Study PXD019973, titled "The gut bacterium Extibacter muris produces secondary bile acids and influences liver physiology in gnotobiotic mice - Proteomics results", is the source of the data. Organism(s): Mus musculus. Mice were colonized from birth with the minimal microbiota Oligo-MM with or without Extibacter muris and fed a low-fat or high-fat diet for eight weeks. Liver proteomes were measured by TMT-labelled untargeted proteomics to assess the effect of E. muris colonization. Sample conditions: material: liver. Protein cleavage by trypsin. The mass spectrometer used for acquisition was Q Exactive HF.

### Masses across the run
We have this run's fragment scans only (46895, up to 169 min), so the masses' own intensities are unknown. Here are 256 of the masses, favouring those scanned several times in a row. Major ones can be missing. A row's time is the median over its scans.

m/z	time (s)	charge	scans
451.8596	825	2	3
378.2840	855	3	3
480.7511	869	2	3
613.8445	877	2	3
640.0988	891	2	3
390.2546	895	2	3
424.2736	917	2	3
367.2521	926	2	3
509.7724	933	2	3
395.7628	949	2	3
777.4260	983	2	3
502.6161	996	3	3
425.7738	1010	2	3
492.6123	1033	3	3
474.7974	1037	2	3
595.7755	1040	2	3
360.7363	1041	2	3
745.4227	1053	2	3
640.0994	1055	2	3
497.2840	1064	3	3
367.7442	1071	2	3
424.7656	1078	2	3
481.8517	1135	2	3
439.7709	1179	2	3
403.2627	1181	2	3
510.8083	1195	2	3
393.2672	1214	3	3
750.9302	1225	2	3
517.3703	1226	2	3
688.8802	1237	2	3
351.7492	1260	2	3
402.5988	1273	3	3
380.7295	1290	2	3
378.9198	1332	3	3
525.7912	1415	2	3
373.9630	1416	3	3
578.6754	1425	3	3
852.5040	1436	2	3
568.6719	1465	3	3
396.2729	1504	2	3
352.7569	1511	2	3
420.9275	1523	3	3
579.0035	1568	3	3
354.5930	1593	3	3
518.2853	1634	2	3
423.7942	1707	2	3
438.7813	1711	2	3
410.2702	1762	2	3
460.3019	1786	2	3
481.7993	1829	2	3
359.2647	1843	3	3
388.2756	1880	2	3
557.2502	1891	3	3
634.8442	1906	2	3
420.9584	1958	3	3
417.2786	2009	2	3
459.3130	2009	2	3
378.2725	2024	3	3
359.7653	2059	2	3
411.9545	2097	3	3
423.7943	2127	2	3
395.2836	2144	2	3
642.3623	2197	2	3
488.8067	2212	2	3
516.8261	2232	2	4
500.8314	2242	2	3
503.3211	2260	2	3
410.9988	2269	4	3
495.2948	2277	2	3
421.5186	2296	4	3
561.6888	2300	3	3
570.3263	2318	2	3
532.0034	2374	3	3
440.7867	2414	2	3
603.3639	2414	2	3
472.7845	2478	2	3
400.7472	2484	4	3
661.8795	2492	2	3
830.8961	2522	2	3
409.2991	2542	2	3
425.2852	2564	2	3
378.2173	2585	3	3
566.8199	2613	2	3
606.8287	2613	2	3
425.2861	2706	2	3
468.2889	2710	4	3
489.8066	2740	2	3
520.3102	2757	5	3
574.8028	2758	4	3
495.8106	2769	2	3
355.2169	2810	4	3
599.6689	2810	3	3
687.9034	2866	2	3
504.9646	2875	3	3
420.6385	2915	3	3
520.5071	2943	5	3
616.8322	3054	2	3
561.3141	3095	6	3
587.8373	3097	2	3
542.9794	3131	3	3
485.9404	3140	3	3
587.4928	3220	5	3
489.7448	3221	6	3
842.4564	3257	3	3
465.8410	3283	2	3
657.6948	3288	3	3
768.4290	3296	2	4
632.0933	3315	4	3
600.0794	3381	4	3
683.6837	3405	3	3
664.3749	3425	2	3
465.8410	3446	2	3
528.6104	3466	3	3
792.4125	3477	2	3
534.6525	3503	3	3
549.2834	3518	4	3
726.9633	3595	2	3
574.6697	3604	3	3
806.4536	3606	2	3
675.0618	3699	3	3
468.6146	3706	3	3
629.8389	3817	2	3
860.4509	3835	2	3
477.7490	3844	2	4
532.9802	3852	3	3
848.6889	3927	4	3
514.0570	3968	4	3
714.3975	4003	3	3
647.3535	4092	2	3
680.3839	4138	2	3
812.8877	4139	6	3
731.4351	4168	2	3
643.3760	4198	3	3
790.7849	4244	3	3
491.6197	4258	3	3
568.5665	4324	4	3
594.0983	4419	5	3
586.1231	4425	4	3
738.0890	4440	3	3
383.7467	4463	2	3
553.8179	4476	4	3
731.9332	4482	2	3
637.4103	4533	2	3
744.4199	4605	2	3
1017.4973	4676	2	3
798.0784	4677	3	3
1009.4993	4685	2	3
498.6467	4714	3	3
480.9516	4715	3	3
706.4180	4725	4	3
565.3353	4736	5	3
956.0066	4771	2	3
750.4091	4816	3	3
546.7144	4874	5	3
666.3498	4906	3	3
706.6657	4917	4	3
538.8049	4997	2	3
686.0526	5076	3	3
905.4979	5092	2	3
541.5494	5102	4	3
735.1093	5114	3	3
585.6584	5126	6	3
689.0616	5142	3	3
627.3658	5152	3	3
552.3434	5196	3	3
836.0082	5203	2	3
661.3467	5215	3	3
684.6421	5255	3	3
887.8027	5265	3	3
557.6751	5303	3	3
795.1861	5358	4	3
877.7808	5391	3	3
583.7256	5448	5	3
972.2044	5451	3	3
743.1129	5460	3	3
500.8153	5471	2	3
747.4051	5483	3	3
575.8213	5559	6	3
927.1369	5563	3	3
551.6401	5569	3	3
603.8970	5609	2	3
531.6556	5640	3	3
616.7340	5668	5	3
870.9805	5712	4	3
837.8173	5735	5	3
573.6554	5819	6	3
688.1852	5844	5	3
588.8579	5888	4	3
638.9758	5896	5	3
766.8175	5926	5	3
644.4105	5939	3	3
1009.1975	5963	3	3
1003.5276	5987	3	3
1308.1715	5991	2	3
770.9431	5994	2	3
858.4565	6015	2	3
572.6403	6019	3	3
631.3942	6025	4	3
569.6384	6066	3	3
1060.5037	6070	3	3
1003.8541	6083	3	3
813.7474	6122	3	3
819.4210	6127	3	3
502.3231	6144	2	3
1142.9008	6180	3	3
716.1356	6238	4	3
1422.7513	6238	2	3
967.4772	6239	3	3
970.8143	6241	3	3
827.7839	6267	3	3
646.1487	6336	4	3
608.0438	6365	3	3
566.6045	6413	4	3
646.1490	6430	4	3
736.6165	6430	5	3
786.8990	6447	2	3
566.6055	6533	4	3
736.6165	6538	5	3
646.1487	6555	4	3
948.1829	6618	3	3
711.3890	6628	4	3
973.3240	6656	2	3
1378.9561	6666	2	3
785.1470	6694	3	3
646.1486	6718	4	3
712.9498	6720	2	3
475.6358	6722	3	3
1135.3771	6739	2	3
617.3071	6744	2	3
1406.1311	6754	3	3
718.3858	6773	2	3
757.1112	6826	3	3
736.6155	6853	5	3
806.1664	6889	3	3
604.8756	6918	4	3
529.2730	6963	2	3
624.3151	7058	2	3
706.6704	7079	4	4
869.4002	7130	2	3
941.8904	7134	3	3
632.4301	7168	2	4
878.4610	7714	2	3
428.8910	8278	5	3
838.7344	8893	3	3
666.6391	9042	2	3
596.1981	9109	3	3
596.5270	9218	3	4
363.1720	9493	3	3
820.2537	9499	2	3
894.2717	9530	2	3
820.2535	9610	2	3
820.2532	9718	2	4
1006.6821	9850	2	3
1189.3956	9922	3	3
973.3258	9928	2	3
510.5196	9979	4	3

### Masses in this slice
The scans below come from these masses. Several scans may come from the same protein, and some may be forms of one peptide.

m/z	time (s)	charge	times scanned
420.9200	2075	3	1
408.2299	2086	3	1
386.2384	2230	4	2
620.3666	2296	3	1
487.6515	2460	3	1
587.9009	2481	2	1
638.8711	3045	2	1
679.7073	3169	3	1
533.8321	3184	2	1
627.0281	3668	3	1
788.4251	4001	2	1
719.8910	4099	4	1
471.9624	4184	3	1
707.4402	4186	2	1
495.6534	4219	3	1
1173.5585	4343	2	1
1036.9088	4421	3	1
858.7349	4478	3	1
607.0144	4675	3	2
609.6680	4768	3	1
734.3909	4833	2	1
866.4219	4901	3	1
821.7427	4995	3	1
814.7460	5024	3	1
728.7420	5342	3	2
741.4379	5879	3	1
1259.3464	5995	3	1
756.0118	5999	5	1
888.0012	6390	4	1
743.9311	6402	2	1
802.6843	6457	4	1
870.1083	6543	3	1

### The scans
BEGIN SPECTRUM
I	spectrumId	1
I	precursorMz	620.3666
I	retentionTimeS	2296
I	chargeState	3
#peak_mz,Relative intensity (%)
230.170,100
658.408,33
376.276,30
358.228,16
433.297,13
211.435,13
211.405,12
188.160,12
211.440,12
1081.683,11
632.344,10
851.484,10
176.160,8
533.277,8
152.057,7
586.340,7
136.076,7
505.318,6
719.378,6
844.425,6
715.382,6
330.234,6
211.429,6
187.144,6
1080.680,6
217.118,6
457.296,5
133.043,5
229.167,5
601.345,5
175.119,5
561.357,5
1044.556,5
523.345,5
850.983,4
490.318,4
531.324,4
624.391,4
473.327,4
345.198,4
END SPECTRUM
Peak labels: 230.17 (tag ion) | 330.23 (a1) | 358.23 (b1) | 376.28 (y1) | 433.30 (y2) | 457.30 (b2) | 561.36 (y4) | 586.34 (b3) | 601.35 (b6^2+) | 658.41 (y5) | 715.38 (b4) | 844.43 (b5)
Best candidate: [+229.1629]-QVEEEK[+229.1629]PGAGK[+229.1629], probability 99%

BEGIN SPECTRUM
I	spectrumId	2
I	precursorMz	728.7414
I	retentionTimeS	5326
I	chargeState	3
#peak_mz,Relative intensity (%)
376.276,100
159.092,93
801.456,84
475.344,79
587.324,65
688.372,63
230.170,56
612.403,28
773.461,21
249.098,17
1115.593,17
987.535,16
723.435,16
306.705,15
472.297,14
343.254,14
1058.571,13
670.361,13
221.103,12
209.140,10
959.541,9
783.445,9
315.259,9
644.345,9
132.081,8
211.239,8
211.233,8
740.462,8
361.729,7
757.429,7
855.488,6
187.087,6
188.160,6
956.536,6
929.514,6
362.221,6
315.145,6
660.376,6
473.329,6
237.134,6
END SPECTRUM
Peak labels: 159.09 (imm. W) | 209.14 (HV-CO internal) | 230.17 (tag ion) | 237.13 (HV internal) | 306.71 (y3^2+) | 315.15 (WAG internal) | 315.26 (a1) | 343.25 (b1) | 362.22 (y4-NH3^2+) | 376.28 (y1) | 472.30 (b2) | 475.34 (y2) | 587.32 (b3) | 612.40 (y3) | 660.38 (a4) | 670.36 (b4-H2O) | 688.37 (b4) | 723.44 (y4-NH3) | 740.46 (y4) | 773.46 (a5) | 783.45 (b5-H2O) | 801.46 (b5) | 855.49 (y5) | 956.54 (y6) | 959.54 (a6) | 987.54 (b6) | 1058.57 (b7) | 1115.59 (b8)
Best candidate: [+229.1629]-LEDTLWAGLTDQHVK[+229.1629], probability 99%

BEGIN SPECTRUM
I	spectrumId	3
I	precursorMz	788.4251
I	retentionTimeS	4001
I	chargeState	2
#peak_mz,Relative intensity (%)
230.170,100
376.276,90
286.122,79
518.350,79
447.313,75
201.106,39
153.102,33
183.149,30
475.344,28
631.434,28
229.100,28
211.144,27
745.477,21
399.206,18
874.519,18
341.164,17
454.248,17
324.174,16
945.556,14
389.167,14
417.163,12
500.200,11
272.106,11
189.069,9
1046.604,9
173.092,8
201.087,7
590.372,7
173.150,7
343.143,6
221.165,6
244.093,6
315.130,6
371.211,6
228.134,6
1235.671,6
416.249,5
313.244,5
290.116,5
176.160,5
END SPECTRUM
Peak labels: 173.09 (TA internal) | 183.15 (a2) | 189.07 (MG internal) | 201.09 (AE internal) | 201.11 (PM-CO internal) | 211.14 (b2) | 228.13 (NL internal) | 229.10 (PM internal) | 230.17 (tag ion) | 244.09 (EN internal) | 272.11 (GMT-H2O internal) | 286.12 (PMG internal) | 290.12 (GMT internal) | 315.13 (AEN internal) | 324.17 (b3-H2O) | 371.21 (a4) | 376.28 (y1) | 399.21 (b4) | 417.16 (PMGM internal) | 447.31 (y2) | 518.35 (y3) | 631.43 (y4) | 745.48 (y5) | 874.52 (y6) | 945.56 (y7) | 1046.60 (y8)
Best candidate: LPMGMTAENLAAK[+229.1629], probability 99%

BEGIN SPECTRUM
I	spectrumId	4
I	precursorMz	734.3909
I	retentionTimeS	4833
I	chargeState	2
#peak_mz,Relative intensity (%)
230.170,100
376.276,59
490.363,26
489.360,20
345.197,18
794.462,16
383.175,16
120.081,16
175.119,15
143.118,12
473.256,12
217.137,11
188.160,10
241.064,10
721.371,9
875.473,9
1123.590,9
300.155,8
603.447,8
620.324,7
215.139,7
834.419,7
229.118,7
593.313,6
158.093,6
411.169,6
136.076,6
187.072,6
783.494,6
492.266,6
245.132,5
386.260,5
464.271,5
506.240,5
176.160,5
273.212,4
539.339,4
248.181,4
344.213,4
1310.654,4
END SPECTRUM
Peak labels: 120.08 (imm. F) | 158.09 (y1-NH3) | 175.12 (y1) | 230.17 (tag ion) | 345.20 (b1) | 464.27 (a2) | 492.27 (b2) | 593.31 (b3) | 834.42 (b6) | 875.47 (y9) | 1123.59 (y11)
Best candidate: [+229.1629]-DFTPSGIAGAFR, probability 90%

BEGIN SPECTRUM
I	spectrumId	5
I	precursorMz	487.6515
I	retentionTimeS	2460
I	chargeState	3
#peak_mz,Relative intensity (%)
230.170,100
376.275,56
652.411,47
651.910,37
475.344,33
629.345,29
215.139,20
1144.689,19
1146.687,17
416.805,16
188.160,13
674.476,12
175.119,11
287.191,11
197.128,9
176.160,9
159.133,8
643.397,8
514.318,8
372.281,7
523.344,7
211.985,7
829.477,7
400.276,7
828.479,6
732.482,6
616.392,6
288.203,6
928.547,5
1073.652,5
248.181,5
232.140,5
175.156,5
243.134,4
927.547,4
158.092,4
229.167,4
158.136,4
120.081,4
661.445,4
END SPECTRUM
Peak labels: 230.17 (tag ion) | 287.19 (b1) | 372.28 (a2) | 376.28 (y1) | 400.28 (b2) | 416.81 (y3^2+) | 475.34 (y2) | 514.32 (b3) | 629.35 (b4)
Best candidate: [+229.1629]-GLNDK[+229.1629]VK[+229.1629], probability 99%

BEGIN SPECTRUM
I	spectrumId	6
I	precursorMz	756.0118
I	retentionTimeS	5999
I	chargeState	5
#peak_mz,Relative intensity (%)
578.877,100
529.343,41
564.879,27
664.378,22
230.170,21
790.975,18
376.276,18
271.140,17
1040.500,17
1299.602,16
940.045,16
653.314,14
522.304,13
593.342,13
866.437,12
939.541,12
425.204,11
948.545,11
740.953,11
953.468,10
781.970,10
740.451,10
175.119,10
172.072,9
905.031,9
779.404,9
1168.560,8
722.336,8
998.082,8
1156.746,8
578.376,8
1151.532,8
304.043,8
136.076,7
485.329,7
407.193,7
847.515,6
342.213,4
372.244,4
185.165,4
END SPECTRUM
Peak labels: 136.08 (imm. Y) | 172.07 (GN internal) | 175.12 (y1) | 230.17 (tag ion) | 271.14 (VGN internal) | 342.21 (y3-NH3) | 372.24 (b2) | 425.20 (PPET internal) | 485.33 (b3) | 522.30 (y4) | 529.34 (b7^2+) | 578.88 (b8^2+) | 593.34 (y5) | 653.31 (PPETID internal) | 664.38 (y6) | 740.45 (b11^2+) | 740.95 (b11^2+ 13C) | 779.40 (y7) | 781.97 (b12-H2O^2+) | 790.98 (b12^2+) | 847.52 (b13^2+) | 866.44 (y8) | 905.03 (b14^2+) | 939.54 (b15-H2O^2+) | 940.05 (b15-H2O^2+ 13C) | 948.55 (b15^2+) | 953.47 (y9) | 998.08 (b16^2+) | 1040.50 (y10) | 1151.53 (y11-NH3) | 1156.75 (b8) | 1168.56 (y11) | 1299.60 (y12)
Best candidate: [+229.1629]-AALSAGK[+229.1629]VPPETIDSVIVGNVMQSSSDAAYLAR, probability 99%

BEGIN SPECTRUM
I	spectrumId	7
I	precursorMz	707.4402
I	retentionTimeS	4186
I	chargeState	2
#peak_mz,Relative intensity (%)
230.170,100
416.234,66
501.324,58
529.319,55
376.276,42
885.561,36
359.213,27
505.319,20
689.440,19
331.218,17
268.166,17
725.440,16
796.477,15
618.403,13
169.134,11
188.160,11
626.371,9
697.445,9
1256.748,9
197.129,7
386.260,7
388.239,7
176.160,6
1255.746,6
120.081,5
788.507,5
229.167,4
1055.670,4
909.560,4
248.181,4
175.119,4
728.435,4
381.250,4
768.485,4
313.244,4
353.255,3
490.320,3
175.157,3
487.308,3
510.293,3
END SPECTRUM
Peak labels: 169.13 (PV-CO internal) | 197.13 (PV internal) | 230.17 (tag ion) | 268.17 (GLP internal) | 331.22 (a1) | 359.21 (b1) | 376.28 (y1) | 381.25 (LPVA internal) | 388.24 (a2) | 416.23 (b2) | 487.31 (y2-H2O) | 501.32 (a3) | 505.32 (y2) | 510.29 (PVALE internal) | 529.32 (b3) | 618.40 (y3) | 626.37 (b4) | 689.44 (y4) | 697.45 (a5) | 725.44 (b5) | 768.49 (a6) | 788.51 (y5) | 796.48 (b6) | 885.56 (y6) | 909.56 (b7) | 1055.67 (y8)
Best candidate: [+229.1629]-EGLPVALEK[+229.1629], probability 99%

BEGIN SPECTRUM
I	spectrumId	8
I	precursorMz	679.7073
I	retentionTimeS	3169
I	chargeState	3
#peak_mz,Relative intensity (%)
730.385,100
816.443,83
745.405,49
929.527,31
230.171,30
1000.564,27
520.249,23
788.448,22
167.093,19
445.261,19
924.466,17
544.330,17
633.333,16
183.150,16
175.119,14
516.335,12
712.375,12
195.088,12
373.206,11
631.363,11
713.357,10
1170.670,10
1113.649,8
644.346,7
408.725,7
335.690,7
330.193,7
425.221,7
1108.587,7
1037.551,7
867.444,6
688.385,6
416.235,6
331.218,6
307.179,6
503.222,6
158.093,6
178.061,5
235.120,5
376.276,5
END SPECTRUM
Peak labels: 158.09 (y1-NH3) | 167.09 (GH-CO internal) | 175.12 (y1) | 195.09 (GH internal) | 230.17 (tag ion) | 235.12 (HP internal) | 331.22 (b1) | 425.22 (y9-H2O^2+) | 445.26 (b2) | 503.22 (y6-NH3) | 516.34 (a3) | 520.25 (y6) | 544.33 (b3) | 631.36 (b4) | 633.33 (y7) | 688.39 (b5) | 712.38 (y8-H2O) | 713.36 (y8-NH3) | 730.39 (y8) | 745.41 (b6) | 788.45 (a7) | 816.44 (b7) | 867.44 (y9) | 924.47 (y10) | 929.53 (b8) | 1000.56 (b9) | 1037.55 (y11) | 1108.59 (y12) | 1113.65 (b10) | 1170.67 (b11)
Best candidate: [+229.1629]-TNVSGGAIALGHPLGGSGSR, probability 99%

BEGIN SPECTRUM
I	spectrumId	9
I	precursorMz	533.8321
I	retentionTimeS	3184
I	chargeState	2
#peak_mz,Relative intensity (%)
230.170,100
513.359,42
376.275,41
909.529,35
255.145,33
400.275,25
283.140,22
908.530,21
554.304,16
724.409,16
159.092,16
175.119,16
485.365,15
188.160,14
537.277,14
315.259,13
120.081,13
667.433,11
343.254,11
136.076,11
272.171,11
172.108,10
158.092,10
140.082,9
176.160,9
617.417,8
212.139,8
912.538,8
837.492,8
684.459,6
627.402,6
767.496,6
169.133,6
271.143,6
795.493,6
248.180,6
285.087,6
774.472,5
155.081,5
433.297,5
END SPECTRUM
Peak labels: 158.09 (y1-NH3) | 175.12 (y1) | 230.17 (tag ion) | 255.15 (y2-NH3) | 272.17 (y2) | 283.14 (PGQ internal) | 315.26 (a1) | 343.25 (b1) | 400.28 (b2) | 485.37 (a3) | 513.36 (b3) | 537.28 (y5-NH3) | 554.30 (y5) | 667.43 (b5) | 724.41 (y7) | 767.50 (a6) | 795.49 (b6)
Best candidate: [+229.1629]-LGLPGQPR, probability 99%

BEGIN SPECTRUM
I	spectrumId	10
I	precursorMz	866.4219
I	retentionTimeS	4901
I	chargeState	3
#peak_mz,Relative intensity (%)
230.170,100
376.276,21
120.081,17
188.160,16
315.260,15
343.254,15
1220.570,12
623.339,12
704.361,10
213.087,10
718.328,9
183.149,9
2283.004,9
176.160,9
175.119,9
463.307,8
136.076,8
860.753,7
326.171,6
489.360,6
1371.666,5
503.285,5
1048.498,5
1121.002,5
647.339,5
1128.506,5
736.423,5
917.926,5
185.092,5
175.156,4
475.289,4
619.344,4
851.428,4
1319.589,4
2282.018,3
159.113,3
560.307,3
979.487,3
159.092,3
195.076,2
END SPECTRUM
Peak labels: 120.08 (imm. F) | 230.17 (tag ion) | 315.26 (a1) | 343.25 (b1) | 376.28 (y1) | 463.31 (y2) | 475.29 (a2) | 503.29 (b2) | 560.31 (b3) | 619.34 (a4) | 623.34 (y3) | 647.34 (b4) | 704.36 (b5) | 736.42 (y4) | 851.43 (b6) | 860.75 (p-NH3^3+) | 979.49 (b7) | 1319.59 (y9)
Best candidate: [+229.1629]-LC[+57.0215]GSGFQSIVSGC[+57.0215]QEIC[+57.0215]SK[+229.1629] and a sodium ion in place of a proton (+21.982 Da), position not fixed by the fragments, probability 90%

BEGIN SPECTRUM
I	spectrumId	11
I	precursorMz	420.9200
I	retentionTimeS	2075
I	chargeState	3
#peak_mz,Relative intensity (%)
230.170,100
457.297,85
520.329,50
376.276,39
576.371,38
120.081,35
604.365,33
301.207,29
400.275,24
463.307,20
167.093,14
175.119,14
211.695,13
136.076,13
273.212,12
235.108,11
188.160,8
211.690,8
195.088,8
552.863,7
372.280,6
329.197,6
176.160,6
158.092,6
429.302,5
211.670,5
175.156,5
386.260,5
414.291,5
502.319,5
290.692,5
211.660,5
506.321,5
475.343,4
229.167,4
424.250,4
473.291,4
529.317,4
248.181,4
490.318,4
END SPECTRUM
Peak labels: 120.08 (imm. F) | 167.09 (HG-CO internal) | 195.09 (HG internal) | 230.17 (tag ion) | 273.21 (a1) | 301.21 (b1) | 329.20 (y4^2+) | 372.28 (a2) | 376.28 (y1) | 400.28 (b2) | 429.30 (a3) | 457.30 (b3) | 463.31 (y2) | 502.32 (y3-H2O) | 520.33 (y3) | 576.37 (a4) | 604.37 (b4)
Best candidate: [+229.1629]-AVGFHGSK[+229.1629], probability 99%

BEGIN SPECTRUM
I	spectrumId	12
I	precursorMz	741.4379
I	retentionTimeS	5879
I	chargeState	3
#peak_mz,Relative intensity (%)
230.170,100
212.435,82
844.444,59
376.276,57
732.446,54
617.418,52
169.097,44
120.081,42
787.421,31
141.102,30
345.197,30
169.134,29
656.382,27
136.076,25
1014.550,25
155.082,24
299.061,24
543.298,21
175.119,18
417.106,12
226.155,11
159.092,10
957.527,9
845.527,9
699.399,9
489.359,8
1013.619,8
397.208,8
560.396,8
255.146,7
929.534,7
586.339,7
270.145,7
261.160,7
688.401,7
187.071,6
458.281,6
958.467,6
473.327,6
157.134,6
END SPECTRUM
Peak labels: 230.17 (tag ion) | 345.20 (b1) | 376.28 (y1) | 489.36 (y2) | 543.30 (b3) | 560.40 (y3) | 617.42 (y4) | 656.38 (b4) | 787.42 (b5) | 844.44 (b6) | 929.53 (a7) | 957.53 (b7) | 1014.55 (b8)
Best candidate: [+229.1629]-DPTIMGIGPVPAINGALK[+229.1629], probability 99%

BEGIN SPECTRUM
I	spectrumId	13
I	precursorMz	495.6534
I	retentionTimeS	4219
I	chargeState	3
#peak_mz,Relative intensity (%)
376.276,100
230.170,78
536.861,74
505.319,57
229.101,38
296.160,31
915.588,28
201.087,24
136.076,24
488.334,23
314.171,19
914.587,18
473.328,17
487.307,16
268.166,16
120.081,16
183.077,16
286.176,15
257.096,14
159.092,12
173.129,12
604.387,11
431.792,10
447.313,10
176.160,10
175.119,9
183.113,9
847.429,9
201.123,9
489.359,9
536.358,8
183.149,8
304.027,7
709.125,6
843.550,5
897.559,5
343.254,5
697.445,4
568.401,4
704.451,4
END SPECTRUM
Peak labels: 173.13 (SL-CO internal) | 183.08 (b2-H2O) | 183.11 (SL-H2O internal) | 201.09 (b2) | 201.12 (SL internal) | 230.17 (tag ion) | 286.18 (a3) | 296.16 (b3-H2O) | 314.17 (b3) | 376.28 (y1) | 431.79 (y3^2+) | 487.31 (y2-H2O) | 488.33 (y4^2+) | 505.32 (y2) | 536.86 (y5^2+) | 568.40 (PLK[+229.1629] internal) | 697.45 (PLK[+229.1629]E internal)
Best candidate: [+42.0106]-ASLVPLK[+229.1629]EK[+229.1629], probability 99%

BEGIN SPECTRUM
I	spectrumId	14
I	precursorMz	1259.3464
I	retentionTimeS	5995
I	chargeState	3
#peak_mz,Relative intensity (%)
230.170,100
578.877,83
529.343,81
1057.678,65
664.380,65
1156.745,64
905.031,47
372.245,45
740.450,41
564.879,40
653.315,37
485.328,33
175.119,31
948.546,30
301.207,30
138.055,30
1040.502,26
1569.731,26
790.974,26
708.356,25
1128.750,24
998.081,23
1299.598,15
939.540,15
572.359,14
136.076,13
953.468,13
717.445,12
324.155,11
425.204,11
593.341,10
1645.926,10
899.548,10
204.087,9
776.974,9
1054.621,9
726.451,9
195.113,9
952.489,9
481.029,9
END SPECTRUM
The same neutral mass as scan 6, in a different charge state and at about the same time. Shared peaks include scan 6's b15^2+, b16^2+, y1, y5, y6, y9, y10 and y12.
Peak labels: 136.08 (imm. Y) | 175.12 (y1) | 195.11 (PP internal) | 230.17 (tag ion) | 301.21 (b1) | 324.16 (PPE internal) | 372.25 (b2) | 425.20 (PPET internal) | 485.33 (b3) | 529.34 (b7^2+) | 572.36 (b4) | 578.88 (b8^2+) | 593.34 (y5) | 653.32 (PPETID internal) | 664.38 (y6) | 740.45 (b11^2+) | 790.97 (b12^2+) | 905.03 (b14^2+) | 939.54 (b15-H2O^2+) | 948.55 (b15^2+) | 953.47 (y9) | 998.08 (b16^2+) | 1040.50 (y10) | 1054.62 (b17^2+) | 1057.68 (b7) | 1128.75 (a8) | 1156.75 (b8) | 1299.60 (y12) | 1569.73 (y15)
Best candidate: [+229.1629]-AALSAGK[+229.1629]VPPETIDSVIVGNVMQSSSDAAYLAR, probability 99%

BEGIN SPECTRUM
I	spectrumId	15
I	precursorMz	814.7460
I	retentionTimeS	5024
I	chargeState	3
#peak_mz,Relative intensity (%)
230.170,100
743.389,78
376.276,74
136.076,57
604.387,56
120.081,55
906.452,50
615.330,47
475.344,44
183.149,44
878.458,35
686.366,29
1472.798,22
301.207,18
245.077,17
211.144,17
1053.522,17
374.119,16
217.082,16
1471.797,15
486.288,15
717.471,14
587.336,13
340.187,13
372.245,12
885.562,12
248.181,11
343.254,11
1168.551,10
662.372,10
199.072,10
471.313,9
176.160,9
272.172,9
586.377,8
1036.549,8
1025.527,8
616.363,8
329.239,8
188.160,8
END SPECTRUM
Peak labels: 120.08 (imm. F) | 136.08 (imm. Y) | 183.15 (PI-CO internal) | 211.14 (PI internal) | 217.08 (N[+0.9840]E-CO internal) | 230.17 (tag ion) | 245.08 (N[+0.9840]E internal) | 301.21 (b1) | 340.19 (PIE internal) | 372.25 (b2) | 374.12 (N[+0.9840]EE internal) | 376.28 (y1) | 475.34 (y2) | 486.29 (b3) | 586.38 (y3-H2O) | 587.34 (a4) | 604.39 (y3) | 615.33 (b4) | 686.37 (b5) | 717.47 (y4) | 743.39 (b6) | 878.46 (a7) | 885.56 (y6) | 906.45 (b7) | 1025.53 (a8) | 1053.52 (b8) | 1168.55 (b9)
Best candidate: [+229.1629]-AANEAGYFN[+0.9840]EEMAPIEVK[+229.1629], probability 98%

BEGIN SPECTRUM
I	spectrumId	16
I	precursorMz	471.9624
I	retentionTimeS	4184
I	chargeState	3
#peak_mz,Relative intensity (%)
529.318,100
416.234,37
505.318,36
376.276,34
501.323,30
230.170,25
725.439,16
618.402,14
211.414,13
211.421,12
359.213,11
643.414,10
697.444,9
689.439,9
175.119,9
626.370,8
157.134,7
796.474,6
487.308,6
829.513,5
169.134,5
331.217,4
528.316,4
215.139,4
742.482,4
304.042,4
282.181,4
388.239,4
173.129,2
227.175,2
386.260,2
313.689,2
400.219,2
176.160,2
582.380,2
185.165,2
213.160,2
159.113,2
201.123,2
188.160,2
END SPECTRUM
Same neutral mass as scan 7, at another charge and at about the same time. The peaks in common include scan 7's b3, b4, b5, b6, y1, y2, y3 and y4.
Peak labels: 230.17 (tag ion) | 331.22 (a1) | 359.21 (b1) | 376.28 (y1) | 388.24 (a2) | 416.23 (b2) | 487.31 (y2-H2O) | 501.32 (a3) | 505.32 (y2) | 529.32 (b3) | 618.40 (y3) | 626.37 (b4) | 689.44 (y4) | 697.44 (a5) | 725.44 (b5) | 796.47 (b6)
Best candidate: [+229.1629]-EGLPVALEK[+229.1629], probability 99%

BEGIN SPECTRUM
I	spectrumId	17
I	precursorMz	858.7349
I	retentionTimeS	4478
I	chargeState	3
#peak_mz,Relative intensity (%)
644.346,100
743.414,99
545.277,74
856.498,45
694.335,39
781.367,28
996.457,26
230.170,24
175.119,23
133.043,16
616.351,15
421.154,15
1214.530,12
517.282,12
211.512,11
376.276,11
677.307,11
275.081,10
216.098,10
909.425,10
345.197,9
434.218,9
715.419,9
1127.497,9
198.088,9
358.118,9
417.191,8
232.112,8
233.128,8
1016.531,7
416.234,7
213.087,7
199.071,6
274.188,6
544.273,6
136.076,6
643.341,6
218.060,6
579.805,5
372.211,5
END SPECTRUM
Peak labels: 133.04 (imm. C(cam)) | 136.08 (imm. Y) | 175.12 (y1) | 198.09 (SQ-H2O internal) | 216.10 (SQ internal) | 218.06 (C[+57.0215]G internal) | 230.17 (tag ion) | 274.19 (y2) | 275.08 (C[+57.0215]GG internal) | 345.20 (b1) | 416.23 (b2) | 417.19 (y3-NH3) | 421.15 (PYC[+57.0215] internal) | 434.22 (y3) | 517.28 (a3) | 545.28 (b3) | 616.35 (a4) | 644.35 (b4) | 677.31 (y5-NH3) | 694.34 (y5) | 715.42 (a5) | 743.41 (b5) | 781.37 (y6) | 856.50 (b6) | 909.43 (y7) | 996.46 (y8) | 1016.53 (b7) | 1127.50 (y9) | 1214.53 (y10)
Best candidate: [+229.1629]-DAEVVLC[+57.0215]GGTESMSQSPYC[+57.0215]VR, probability 99%

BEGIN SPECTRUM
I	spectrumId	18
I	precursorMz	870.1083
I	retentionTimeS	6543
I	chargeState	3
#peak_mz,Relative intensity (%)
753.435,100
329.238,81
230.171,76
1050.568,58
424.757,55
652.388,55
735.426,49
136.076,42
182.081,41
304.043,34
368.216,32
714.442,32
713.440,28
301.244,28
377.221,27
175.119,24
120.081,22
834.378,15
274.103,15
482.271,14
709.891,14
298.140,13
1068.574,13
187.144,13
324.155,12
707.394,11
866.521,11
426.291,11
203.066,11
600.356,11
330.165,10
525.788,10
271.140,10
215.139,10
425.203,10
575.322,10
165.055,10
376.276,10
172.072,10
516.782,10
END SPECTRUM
Peak labels: 136.08 (imm. Y) | 172.07 (GN internal) | 182.08 (y1) | 187.14 (TI-CO internal) | 203.07 (DS internal) | 215.14 (TI internal) | 230.17 (tag ion) | 271.14 (VGN internal) | 274.10 (SDA internal) | 301.24 (a1) | 324.16 (y3) | 329.24 (b1) | 330.17 (TID internal) | 425.20 (PPET internal) | 426.29 (b2) | 652.39 (b4) | 735.43 (b5-H2O) | 753.44 (b5) | 866.52 (b6) | 1050.57 (b8-H2O) | 1068.57 (b8)
Best candidate: [+229.1629]-VPPETIDSVIVGNVMQSSSDAAY, probability 90%

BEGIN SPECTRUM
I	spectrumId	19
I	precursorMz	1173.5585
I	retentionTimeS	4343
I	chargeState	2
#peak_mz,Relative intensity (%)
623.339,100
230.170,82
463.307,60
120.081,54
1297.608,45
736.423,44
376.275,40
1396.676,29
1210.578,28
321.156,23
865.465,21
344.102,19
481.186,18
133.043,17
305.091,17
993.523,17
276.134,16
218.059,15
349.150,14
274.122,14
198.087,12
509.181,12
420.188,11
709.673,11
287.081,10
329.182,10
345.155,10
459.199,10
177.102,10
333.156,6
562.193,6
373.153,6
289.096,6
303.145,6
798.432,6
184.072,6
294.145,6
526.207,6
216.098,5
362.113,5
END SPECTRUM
Compared with scan 10, the neutral mass is about 251.14 Da lighter. Recurring here: scan 10's y1, y2, y3 and y4.
Peak labels: 120.08 (imm. F) | 133.04 (imm. C(cam)) | 198.09 (QS-H2O internal) | 216.10 (QS internal) | 218.06 (C[+57.0215]G internal) | 230.17 (tag ion) | 274.12 (b2) | 276.13 (FQ internal) | 287.08 (C[+57.0215]GS-H2O internal) | 289.10 (C[+57.0215]Q internal) | 303.15 (a3) | 305.09 (C[+57.0215]GS internal) | 329.18 (QSI internal) | 333.16 (GFQ internal) | 349.15 (GSGF internal) | 362.11 (C[+57.0215]GSG internal) | 376.28 (y1) | 420.19 (SGFQ internal) | 463.31 (y2) | 623.34 (y3) | 736.42 (y4) | 865.47 (y5) | 993.52 (y6) | 1210.58 (y8) | 1297.61 (y9) | 1396.68 (y10)
Best candidate: LC[+57.0215]GSGFQSIVSGC[+57.0215]QEIC[+57.0215]SK[+229.1629], probability 99%

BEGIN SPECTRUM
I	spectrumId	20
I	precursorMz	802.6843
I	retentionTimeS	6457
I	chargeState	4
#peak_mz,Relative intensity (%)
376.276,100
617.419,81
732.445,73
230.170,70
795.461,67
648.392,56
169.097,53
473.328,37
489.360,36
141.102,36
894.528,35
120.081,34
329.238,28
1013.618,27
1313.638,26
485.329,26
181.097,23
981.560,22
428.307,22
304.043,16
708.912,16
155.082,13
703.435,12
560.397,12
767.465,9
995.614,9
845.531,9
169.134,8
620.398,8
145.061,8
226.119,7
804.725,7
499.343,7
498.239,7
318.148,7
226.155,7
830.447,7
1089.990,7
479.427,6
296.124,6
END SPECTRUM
Compared with scan 12, this peptide measures about 985.42 Da heavier. The peaks in common include scan 12's y1, y2, y3 and y4.
Peak labels: 120.08 (imm. F) | 141.10 (PA-CO internal) | 145.06 (SG internal) | 155.08 (GP internal) | 169.10 (PA internal) | 230.17 (tag ion) | 318.15 (IM[+15.9949]G internal) | 329.24 (b1) | 376.28 (y1) | 428.31 (b2) | 485.33 (b3) | 489.36 (y2) | 560.40 (y3) | 617.42 (y4) | 620.40 (a4) | 648.39 (b4) | 732.45 (y5) | 767.47 (a5) | 795.46 (b5) | 845.53 (y6) | 894.53 (b6) | 981.56 (b7) | 1013.62 (y8) | 1313.64 (b10)
Best candidate: [+229.1629]-VVGYFVSGC[+57.0215]DPTIM[+15.9949]GIGPVPAIN[+0.9840]GALK[+229.1629], probability 65% or [+229.1629]-VVGYFVSGC[+57.0215]DPTIMGIGP[+15.9949]VPAIN[+0.9840]GALK[+229.1629], probability 15% or [+229.1629]-VVGYFVSGC[+57.0215]DP[+15.9949]TIMGIGPVPAIN[+0.9840]GALK[+229.1629], probability 15%

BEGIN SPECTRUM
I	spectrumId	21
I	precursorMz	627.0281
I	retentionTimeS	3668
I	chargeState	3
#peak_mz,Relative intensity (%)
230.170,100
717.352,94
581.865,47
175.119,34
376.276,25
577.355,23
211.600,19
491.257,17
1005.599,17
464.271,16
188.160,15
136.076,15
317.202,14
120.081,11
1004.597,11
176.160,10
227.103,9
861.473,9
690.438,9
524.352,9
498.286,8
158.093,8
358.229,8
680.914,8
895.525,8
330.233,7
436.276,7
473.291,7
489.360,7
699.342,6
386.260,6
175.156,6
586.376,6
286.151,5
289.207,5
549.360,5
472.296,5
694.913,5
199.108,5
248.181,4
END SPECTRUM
Peak labels: 120.08 (imm. F) | 158.09 (y1-NH3) | 175.12 (y1) | 199.11 (PE-CO internal) | 227.10 (PE internal) | 230.17 (tag ion) | 286.15 (y2-NH3) | 289.21 (a1) | 317.20 (b1) | 436.28 (a2) | 464.27 (b2) | 473.29 (K[+229.1629]D internal) | 491.26 (y4) | 524.35 (b5^2+) | 549.36 (a3) | 577.36 (b3) | 581.87 (b6^2+) | 586.38 (LK[+229.1629]D internal) | 690.44 (b4) | 694.91 (b8^2+) | 699.34 (y6-H2O) | 717.35 (y6)
Best candidate: [+229.1629]-SFLLK[+229.1629]DPETSQR, probability 99%

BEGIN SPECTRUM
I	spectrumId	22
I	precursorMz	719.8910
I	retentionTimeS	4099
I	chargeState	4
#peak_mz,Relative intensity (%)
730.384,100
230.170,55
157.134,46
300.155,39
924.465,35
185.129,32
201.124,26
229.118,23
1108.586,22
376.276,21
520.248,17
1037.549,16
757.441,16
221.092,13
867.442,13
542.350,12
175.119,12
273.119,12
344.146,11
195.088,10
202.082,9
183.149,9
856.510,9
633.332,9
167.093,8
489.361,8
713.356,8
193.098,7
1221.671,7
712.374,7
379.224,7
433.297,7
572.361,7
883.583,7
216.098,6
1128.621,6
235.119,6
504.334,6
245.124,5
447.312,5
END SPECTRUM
Relative to scan 8, the neutral mass is about 839.43 Da heavier. Recurring here: that scan's y1, y6, y7, y8, y9, y10, y11 and y12.
Peak labels: 157.13 (a2) | 167.09 (GH-CO internal) | 175.12 (y1) | 185.13 (b2) | 195.09 (GH internal) | 201.12 (LD-CO internal) | 202.08 (SGG internal) | 216.10 (TN internal) | 229.12 (LD internal) | 230.17 (tag ion) | 235.12 (HP internal) | 245.12 (y2-NH3) | 273.12 (SGGA internal) | 300.16 (b3) | 344.15 (DLD internal) | 520.25 (y6) | 542.35 (PSK[+229.1629] internal) | 633.33 (y7) | 712.37 (y8-H2O) | 713.36 (y8-NH3) | 730.38 (y8) | 757.44 (PSK[+229.1629]TN internal) | 856.51 (PSK[+229.1629]TNV internal) | 867.44 (y9) | 924.47 (y10) | 1037.55 (y11) | 1108.59 (y12) | 1221.67 (y13)
Best candidate: ALDLDPSK[+229.1629]TNVSGGAIALGHPLGGSGSR, probability 90%

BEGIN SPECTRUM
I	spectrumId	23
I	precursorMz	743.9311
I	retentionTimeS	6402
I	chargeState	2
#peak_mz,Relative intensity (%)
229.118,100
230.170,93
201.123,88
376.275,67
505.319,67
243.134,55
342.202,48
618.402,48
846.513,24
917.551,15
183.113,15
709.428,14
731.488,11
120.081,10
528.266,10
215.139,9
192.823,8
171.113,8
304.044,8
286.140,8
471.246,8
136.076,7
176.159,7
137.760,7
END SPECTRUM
Peak labels: 171.11 (VA internal) | 201.12 (a2) | 215.14 (LE-CO internal) | 229.12 (b2) | 230.17 (tag ion) | 243.13 (LE internal) | 286.14 (VAD internal) | 342.20 (b3) | 376.28 (y1) | 471.25 (b4) | 505.32 (y2) | 618.40 (y3) | 731.49 (y4) | 846.51 (y5) | 917.55 (y6)
Best candidate: DLLEVADILEK[+229.1629], probability 99%

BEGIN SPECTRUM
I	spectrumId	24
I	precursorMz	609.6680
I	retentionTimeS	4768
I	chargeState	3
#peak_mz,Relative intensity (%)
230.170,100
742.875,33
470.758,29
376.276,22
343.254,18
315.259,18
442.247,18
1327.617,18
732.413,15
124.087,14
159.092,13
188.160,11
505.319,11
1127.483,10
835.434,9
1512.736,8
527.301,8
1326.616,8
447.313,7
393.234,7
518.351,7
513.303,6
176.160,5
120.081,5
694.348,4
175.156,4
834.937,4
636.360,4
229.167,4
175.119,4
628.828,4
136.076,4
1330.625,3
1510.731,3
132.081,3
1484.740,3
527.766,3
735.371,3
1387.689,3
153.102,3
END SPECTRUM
Compared with scan 3, the neutral mass is about 251.15 Da heavier. The peaks in common include scan 3's y1, y2 and y3.
Peak labels: 230.17 (tag ion) | 315.26 (a1) | 343.25 (b1) | 376.28 (y1) | 447.31 (y2) | 518.35 (y3) | 628.83 (y10^2+) | 694.35 (y11^2+) | 742.88 (y12^2+) | 1387.69 (y11) | 1484.74 (y12)
Best candidate: [+229.1629]-LPMGMTAENLAAK[+229.1629] + a sodium ion in place of a proton (+21.982 Da) (site open), probability 90%

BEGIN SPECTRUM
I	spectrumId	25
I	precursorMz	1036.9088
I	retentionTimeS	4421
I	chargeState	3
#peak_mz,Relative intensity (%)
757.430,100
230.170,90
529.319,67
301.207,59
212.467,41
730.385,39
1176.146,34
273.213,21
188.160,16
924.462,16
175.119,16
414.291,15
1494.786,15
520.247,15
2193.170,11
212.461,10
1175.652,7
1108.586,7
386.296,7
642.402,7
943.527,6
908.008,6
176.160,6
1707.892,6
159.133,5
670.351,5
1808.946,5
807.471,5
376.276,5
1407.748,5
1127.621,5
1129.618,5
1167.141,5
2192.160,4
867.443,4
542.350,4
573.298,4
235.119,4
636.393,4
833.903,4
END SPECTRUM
Peak labels: 175.12 (y1) | 230.17 (tag ion) | 235.12 (HP internal) | 273.21 (a1) | 301.21 (b1) | 386.30 (a2) | 414.29 (b2) | 520.25 (y6) | 529.32 (b3) | 542.35 (PSK[+229.1629] internal) | 642.40 (b4) | 730.39 (y8) | 757.43 (b5) | 867.44 (y9) | 908.01 (b14^2+) | 924.46 (y10) | 1108.59 (y12) | 1707.89 (y19)
Best candidate: [+229.1629]-ALDLDPSK[+229.1629]TN[+0.9840]VSGGAIALGHPLGGSGSR as its M+2 isotope, probability 70% or [+229.1629]-ALDLDPSK[+229.1629]TNVSGGAIALGHPLGGSGSR as its M+3 isotope, probability 20%

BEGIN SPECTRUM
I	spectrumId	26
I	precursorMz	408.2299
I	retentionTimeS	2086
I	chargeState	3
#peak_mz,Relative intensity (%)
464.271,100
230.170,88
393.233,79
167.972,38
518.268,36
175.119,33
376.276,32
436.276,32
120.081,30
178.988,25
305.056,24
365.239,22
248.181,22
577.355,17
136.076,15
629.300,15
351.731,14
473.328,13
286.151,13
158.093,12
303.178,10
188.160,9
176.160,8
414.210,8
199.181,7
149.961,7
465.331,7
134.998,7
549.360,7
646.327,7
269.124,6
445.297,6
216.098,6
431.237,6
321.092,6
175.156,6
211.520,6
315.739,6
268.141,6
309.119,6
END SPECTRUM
Peak labels: 136.08 (imm. Y) | 158.09 (y1-NH3) | 175.12 (y1) | 216.10 (QS internal) | 230.17 (tag ion) | 286.15 (y2-NH3) | 303.18 (y2) | 365.24 (a1) | 393.23 (b1) | 414.21 (y3-NH3) | 431.24 (y3) | 436.28 (a2) | 464.27 (b2) | 518.27 (y4) | 549.36 (a3) | 577.36 (b3) | 629.30 (y5-NH3) | 646.33 (y5)
Best candidate: [+229.1629]-YALQSQQR, probability 99%

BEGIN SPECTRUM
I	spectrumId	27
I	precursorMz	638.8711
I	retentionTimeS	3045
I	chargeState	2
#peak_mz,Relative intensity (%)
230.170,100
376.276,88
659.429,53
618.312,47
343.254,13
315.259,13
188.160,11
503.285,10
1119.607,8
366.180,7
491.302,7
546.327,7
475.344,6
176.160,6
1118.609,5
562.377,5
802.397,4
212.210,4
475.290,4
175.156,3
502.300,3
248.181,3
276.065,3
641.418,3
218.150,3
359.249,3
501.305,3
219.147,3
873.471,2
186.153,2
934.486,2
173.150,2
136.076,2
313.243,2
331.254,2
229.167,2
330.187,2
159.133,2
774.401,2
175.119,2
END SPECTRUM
Peak labels: 230.17 (tag ion) | 276.07 (C[+57.0215]D internal) | 315.26 (a1) | 343.25 (b1) | 359.25 (y1-NH3) | 376.28 (y1) | 475.29 (a2) | 475.34 (y2) | 503.29 (b2) | 562.38 (y3) | 618.31 (b3) | 641.42 (y4-H2O) | 659.43 (y4) | 774.40 (a5) | 802.40 (b5) | 934.49 (y6)
Best candidate: [+229.1629]-LC[+57.0215]DPSVK[+229.1629], probability 98%

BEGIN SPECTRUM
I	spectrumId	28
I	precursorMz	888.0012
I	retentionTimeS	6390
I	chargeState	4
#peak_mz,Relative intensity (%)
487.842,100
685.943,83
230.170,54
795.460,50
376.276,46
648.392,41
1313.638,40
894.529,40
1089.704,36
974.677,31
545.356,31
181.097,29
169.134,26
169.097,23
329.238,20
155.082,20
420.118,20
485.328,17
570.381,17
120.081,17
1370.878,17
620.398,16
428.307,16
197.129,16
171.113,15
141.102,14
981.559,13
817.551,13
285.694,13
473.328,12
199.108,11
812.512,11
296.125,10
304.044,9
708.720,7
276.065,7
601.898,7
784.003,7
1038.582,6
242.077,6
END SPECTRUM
Peak labels: 120.08 (imm. F) | 141.10 (PA-CO internal) | 155.08 (GP internal) | 169.10 (PA internal) | 169.13 (PV-CO internal) | 171.11 (GI internal) | 181.10 (PT-H2O internal) | 197.13 (PV internal) | 199.11 (PT internal) | 230.17 (tag ion) | 276.07 (C[+57.0215]D internal) | 329.24 (b1) | 376.28 (y1) | 420.12 (SGC[+57.0215]D internal) | 428.31 (b2) | 485.33 (b3) | 487.84 (y5^2+) | 545.36 (y6^2+) | 601.90 (y7^2+) | 620.40 (a4) | 648.39 (b4) | 685.94 (y9^2+) | 784.00 (y11^2+) | 795.46 (b5) | 812.51 (y12^2+) | 894.53 (b6) | 974.68 (y5) | 981.56 (b7) | 1038.58 (b8) | 1089.70 (y6) | 1313.64 (b10) | 1370.88 (y9)
Best candidate: [+229.1629]-VVGYFVSGC[+57.0215]DPTIMGIGPVPAIN[+0.9840]GALK[+229.1629]K[+229.1629], probability 99%

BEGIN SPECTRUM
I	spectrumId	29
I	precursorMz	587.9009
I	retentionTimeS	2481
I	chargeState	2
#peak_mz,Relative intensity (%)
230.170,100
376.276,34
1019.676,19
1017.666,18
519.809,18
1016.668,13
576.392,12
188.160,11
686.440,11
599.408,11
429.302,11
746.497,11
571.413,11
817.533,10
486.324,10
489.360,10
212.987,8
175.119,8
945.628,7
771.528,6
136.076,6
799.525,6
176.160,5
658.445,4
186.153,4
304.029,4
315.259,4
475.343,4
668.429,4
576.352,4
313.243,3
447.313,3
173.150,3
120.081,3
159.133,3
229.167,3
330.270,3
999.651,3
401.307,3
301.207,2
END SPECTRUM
Peak labels: 230.17 (tag ion) | 330.27 (a1) | 376.28 (y1) | 401.31 (a2) | 429.30 (b2) | 486.32 (b3) | 489.36 (y2) | 571.41 (a4) | 576.39 (y3) | 599.41 (b4) | 658.45 (a5) | 668.43 (b5-H2O) | 686.44 (b5) | 746.50 (y5) | 771.53 (a6) | 799.53 (b6) | 817.53 (y6)
Best candidate: [+229.1629]-KAGLSLK[+229.1629], probability 45% or K[+229.1629]AGLSLK[+229.1629], probability 45%

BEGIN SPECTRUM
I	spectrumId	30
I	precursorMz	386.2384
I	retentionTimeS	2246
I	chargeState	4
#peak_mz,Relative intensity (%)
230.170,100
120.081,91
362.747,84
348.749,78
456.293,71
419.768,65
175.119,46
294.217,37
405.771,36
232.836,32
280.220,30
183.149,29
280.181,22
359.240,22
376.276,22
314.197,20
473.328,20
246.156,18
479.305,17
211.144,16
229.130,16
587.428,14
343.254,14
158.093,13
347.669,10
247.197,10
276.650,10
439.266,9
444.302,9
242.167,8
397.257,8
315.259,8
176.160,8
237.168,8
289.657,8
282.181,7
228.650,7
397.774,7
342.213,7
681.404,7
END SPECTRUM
Peak labels: 120.08 (imm. F) | 158.09 (y1-NH3) | 175.12 (y1) | 183.15 (PL-CO internal) | 211.14 (PL internal) | 228.65 (y4^2+) | 229.13 (y2-NH3) | 230.17 (tag ion) | 242.17 (b2^3+) | 246.16 (y2) | 280.18 (b3^3+) | 282.18 (PLA internal) | 294.22 (b1^2+) | 342.21 (y3-NH3) | 359.24 (y3) | 362.75 (b2^2+) | 419.77 (b3^2+) | 439.27 (y4-NH3) | 456.29 (y4) | 587.43 (b1)
Best candidate: [+229.1629]-K[+229.1629]HNFTPLAR, probability 99%

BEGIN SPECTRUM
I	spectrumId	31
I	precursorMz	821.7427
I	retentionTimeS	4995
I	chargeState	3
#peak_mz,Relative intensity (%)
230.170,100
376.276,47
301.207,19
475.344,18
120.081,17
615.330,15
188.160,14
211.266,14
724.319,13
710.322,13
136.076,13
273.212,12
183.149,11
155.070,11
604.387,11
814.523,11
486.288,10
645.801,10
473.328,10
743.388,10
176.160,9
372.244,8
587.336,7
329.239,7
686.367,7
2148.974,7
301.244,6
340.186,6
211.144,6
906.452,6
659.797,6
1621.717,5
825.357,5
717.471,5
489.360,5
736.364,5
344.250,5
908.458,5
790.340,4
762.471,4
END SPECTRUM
Against scan 15, the neutral mass is about 20.99 Da heavier. The peaks in common include that scan's b4, b5, b6, b7, y1, y2, y3 and y4.
Peak labels: 120.08 (imm. F) | 136.08 (imm. Y) | 183.15 (PI-CO internal) | 211.14 (PI internal) | 230.17 (tag ion) | 273.21 (a1) | 301.21 (b1) | 340.19 (PIE internal) | 344.25 (a2) | 372.24 (b2) | 376.28 (y1) | 475.34 (y2) | 486.29 (b3) | 587.34 (a4) | 604.39 (y3) | 615.33 (b4) | 686.37 (b5) | 717.47 (y4) | 743.39 (b6) | 814.52 (y5) | 906.45 (b7)
Best candidate: [+229.1629]-AANEAGYFNEEMAPIEVK[+229.1629] and a sodium ion in place of a proton (+21.982 Da), position not fixed by the fragments, probability 90%

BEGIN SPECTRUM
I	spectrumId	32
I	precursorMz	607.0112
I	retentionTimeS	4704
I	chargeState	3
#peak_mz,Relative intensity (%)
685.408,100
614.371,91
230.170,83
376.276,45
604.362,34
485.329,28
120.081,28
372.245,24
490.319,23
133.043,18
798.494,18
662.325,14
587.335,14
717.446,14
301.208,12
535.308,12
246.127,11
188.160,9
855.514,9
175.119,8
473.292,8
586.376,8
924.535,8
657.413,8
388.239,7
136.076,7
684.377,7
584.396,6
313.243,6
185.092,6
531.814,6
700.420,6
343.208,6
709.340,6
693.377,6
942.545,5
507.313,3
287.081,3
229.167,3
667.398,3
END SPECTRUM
Peak labels: 133.04 (imm. C(cam)) | 230.17 (tag ion) | 301.21 (b1) | 372.25 (b2) | 376.28 (y1) | 473.29 (y2-NH3) | 485.33 (b3) | 490.32 (y2) | 586.38 (a4) | 587.34 (y3-NH3) | 604.36 (y3) | 614.37 (b4) | 657.41 (a5) | 667.40 (b5-H2O) | 685.41 (b5) | 700.42 (y4-NH3) | 717.45 (y4) | 798.49 (b6) | 855.51 (b7) | 924.54 (b8-H2O) | 942.55 (b8)
Best candidate: [+229.1629]-AALEALGSC[+57.0215]LNNK[+229.1629], probability 99%

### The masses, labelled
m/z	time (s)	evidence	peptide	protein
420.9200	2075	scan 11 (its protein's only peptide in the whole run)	[+229.1629]-AVGFHGSK[+229.1629]	Tssc4 (rests on one peptide)
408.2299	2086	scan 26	[+229.1629]-YALQSQQR	Acaa2
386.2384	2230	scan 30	[+229.1629]-K[+229.1629]HNFTPLAR	Acaa2
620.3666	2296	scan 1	[+229.1629]-QVEEEK[+229.1629]PGAGK[+229.1629]	Spart
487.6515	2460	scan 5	[+229.1629]-GLNDK[+229.1629]VK[+229.1629]	Hadha
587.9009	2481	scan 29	[+229.1629]-KAGLSLK[+229.1629] (site uncertain)	Acaa2
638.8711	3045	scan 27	[+229.1629]-LC[+57.0215]DPSVK[+229.1629]	Mtarc2 (or a close relative)
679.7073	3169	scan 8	[+229.1629]-TNVSGGAIALGHPLGGSGSR	Acaa2
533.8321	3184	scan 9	[+229.1629]-LGLPGQPR	Mtarc2
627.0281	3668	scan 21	[+229.1629]-SFLLK[+229.1629]DPETSQR	Shmt2
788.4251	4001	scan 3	LPMGMTAENLAAK[+229.1629]	Acaa2
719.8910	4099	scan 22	ALDLDPSK[+229.1629]TNVSGGAIALGHPLGGSGSR	Acaa2
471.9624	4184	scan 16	[+229.1629]-EGLPVALEK[+229.1629]	RTRAF
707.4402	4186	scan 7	[+229.1629]-EGLPVALEK[+229.1629]	RTRAF
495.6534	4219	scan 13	[+42.0106]-ASLVPLK[+229.1629]EK[+229.1629]	Atp5mf
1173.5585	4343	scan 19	LC[+57.0215]GSGFQSIVSGC[+57.0215]QEIC[+57.0215]SK[+229.1629]	Acaa2
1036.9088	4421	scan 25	[+229.1629]-ALDLDPSK[+229.1629]TN[+0.9840]VSGGAIALGHPLGGSGSR as its M+2 isotope (uncertain)	Acaa2
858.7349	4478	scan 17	[+229.1629]-DAEVVLC[+57.0215]GGTESMSQSPYC[+57.0215]VR	Acaa2
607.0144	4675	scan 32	[+229.1629]-AALEALGSC[+57.0215]LNNK[+229.1629]	Shmt2
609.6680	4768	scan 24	[+229.1629]-LPMGMTAENLAAK[+229.1629] plus a sodium ion in place of a proton (+21.982 Da), site not determined	Acaa2
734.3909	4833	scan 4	[+229.1629]-DFTPSGIAGAFR	Atp5mf
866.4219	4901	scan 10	[+229.1629]-LC[+57.0215]GSGFQSIVSGC[+57.0215]QEIC[+57.0215]SK[+229.1629] and a sodium ion in place of a proton (+21.982 Da), position not fixed by the fragments	Acaa2
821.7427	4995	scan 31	[+229.1629]-AANEAGYFNEEMAPIEVK[+229.1629] plus a sodium ion in place of a proton (+21.982 Da), site not determined	Acaa2
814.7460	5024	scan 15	[+229.1629]-AANEAGYFN[+0.9840]EEMAPIEVK[+229.1629]	Acaa2
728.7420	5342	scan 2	[+229.1629]-LEDTLWAGLTDQHVK[+229.1629]	Acaa2
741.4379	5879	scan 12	[+229.1629]-DPTIMGIGPVPAINGALK[+229.1629]	Acaa2
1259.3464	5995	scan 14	[+229.1629]-AALSAGK[+229.1629]VPPETIDSVIVGNVMQSSSDAAYLAR	Acaa2
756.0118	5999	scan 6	[+229.1629]-AALSAGK[+229.1629]VPPETIDSVIVGNVMQSSSDAAYLAR	Acaa2
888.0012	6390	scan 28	[+229.1629]-VVGYFVSGC[+57.0215]DPTIMGIGPVPAIN[+0.9840]GALK[+229.1629]K[+229.1629]	Acaa2
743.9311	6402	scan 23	DLLEVADILEK[+229.1629]	Grpel1
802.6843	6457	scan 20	[+229.1629]-VVGYFVSGC[+57.0215]DPTIM[+15.9949]GIGPVPAIN[+0.9840]GALK[+229.1629] (site uncertain)	Acaa2
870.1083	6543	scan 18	[+229.1629]-VPPETIDSVIVGNVMQSSSDAAY	Acaa2

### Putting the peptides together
- Scans 2, 3, 6, 8, 10, 12, 14, 15, 17, 18, 19, 20, 22, 24, 25, 26, 28, 29, 30 and 31: 15 peptides of 3-ketoacyl-CoA thiolase, mitochondrial (Acaa2, Q8BWT1). These scans cover residues 39-71, 91-130, 144-171, 182-189, 192-209, 270-312 and 333-360 of its 397 residues.
- Scans 4 and 13: 2 peptides of ATP synthase F(0) complex subunit f, mitochondrial (Atp5mf, P56135). These scans cover residues 2-10 and 28-39 of its 88 residues.
- Scans 9 and 27: 2 peptides of Mitochondrial amidoxime reducing component 2 (Mtarc2, Q922Q1). These scans cover residues 12-19 and 300-306 of its 338 residues. 1 of the peptides could also come from a close relative.
- Scans 21 and 32: 2 peptides of Serine hydroxymethyltransferase, mitochondrial (Shmt2, Q9CZN7). These scans cover residues 83-95 and 470-481 of its 504 residues.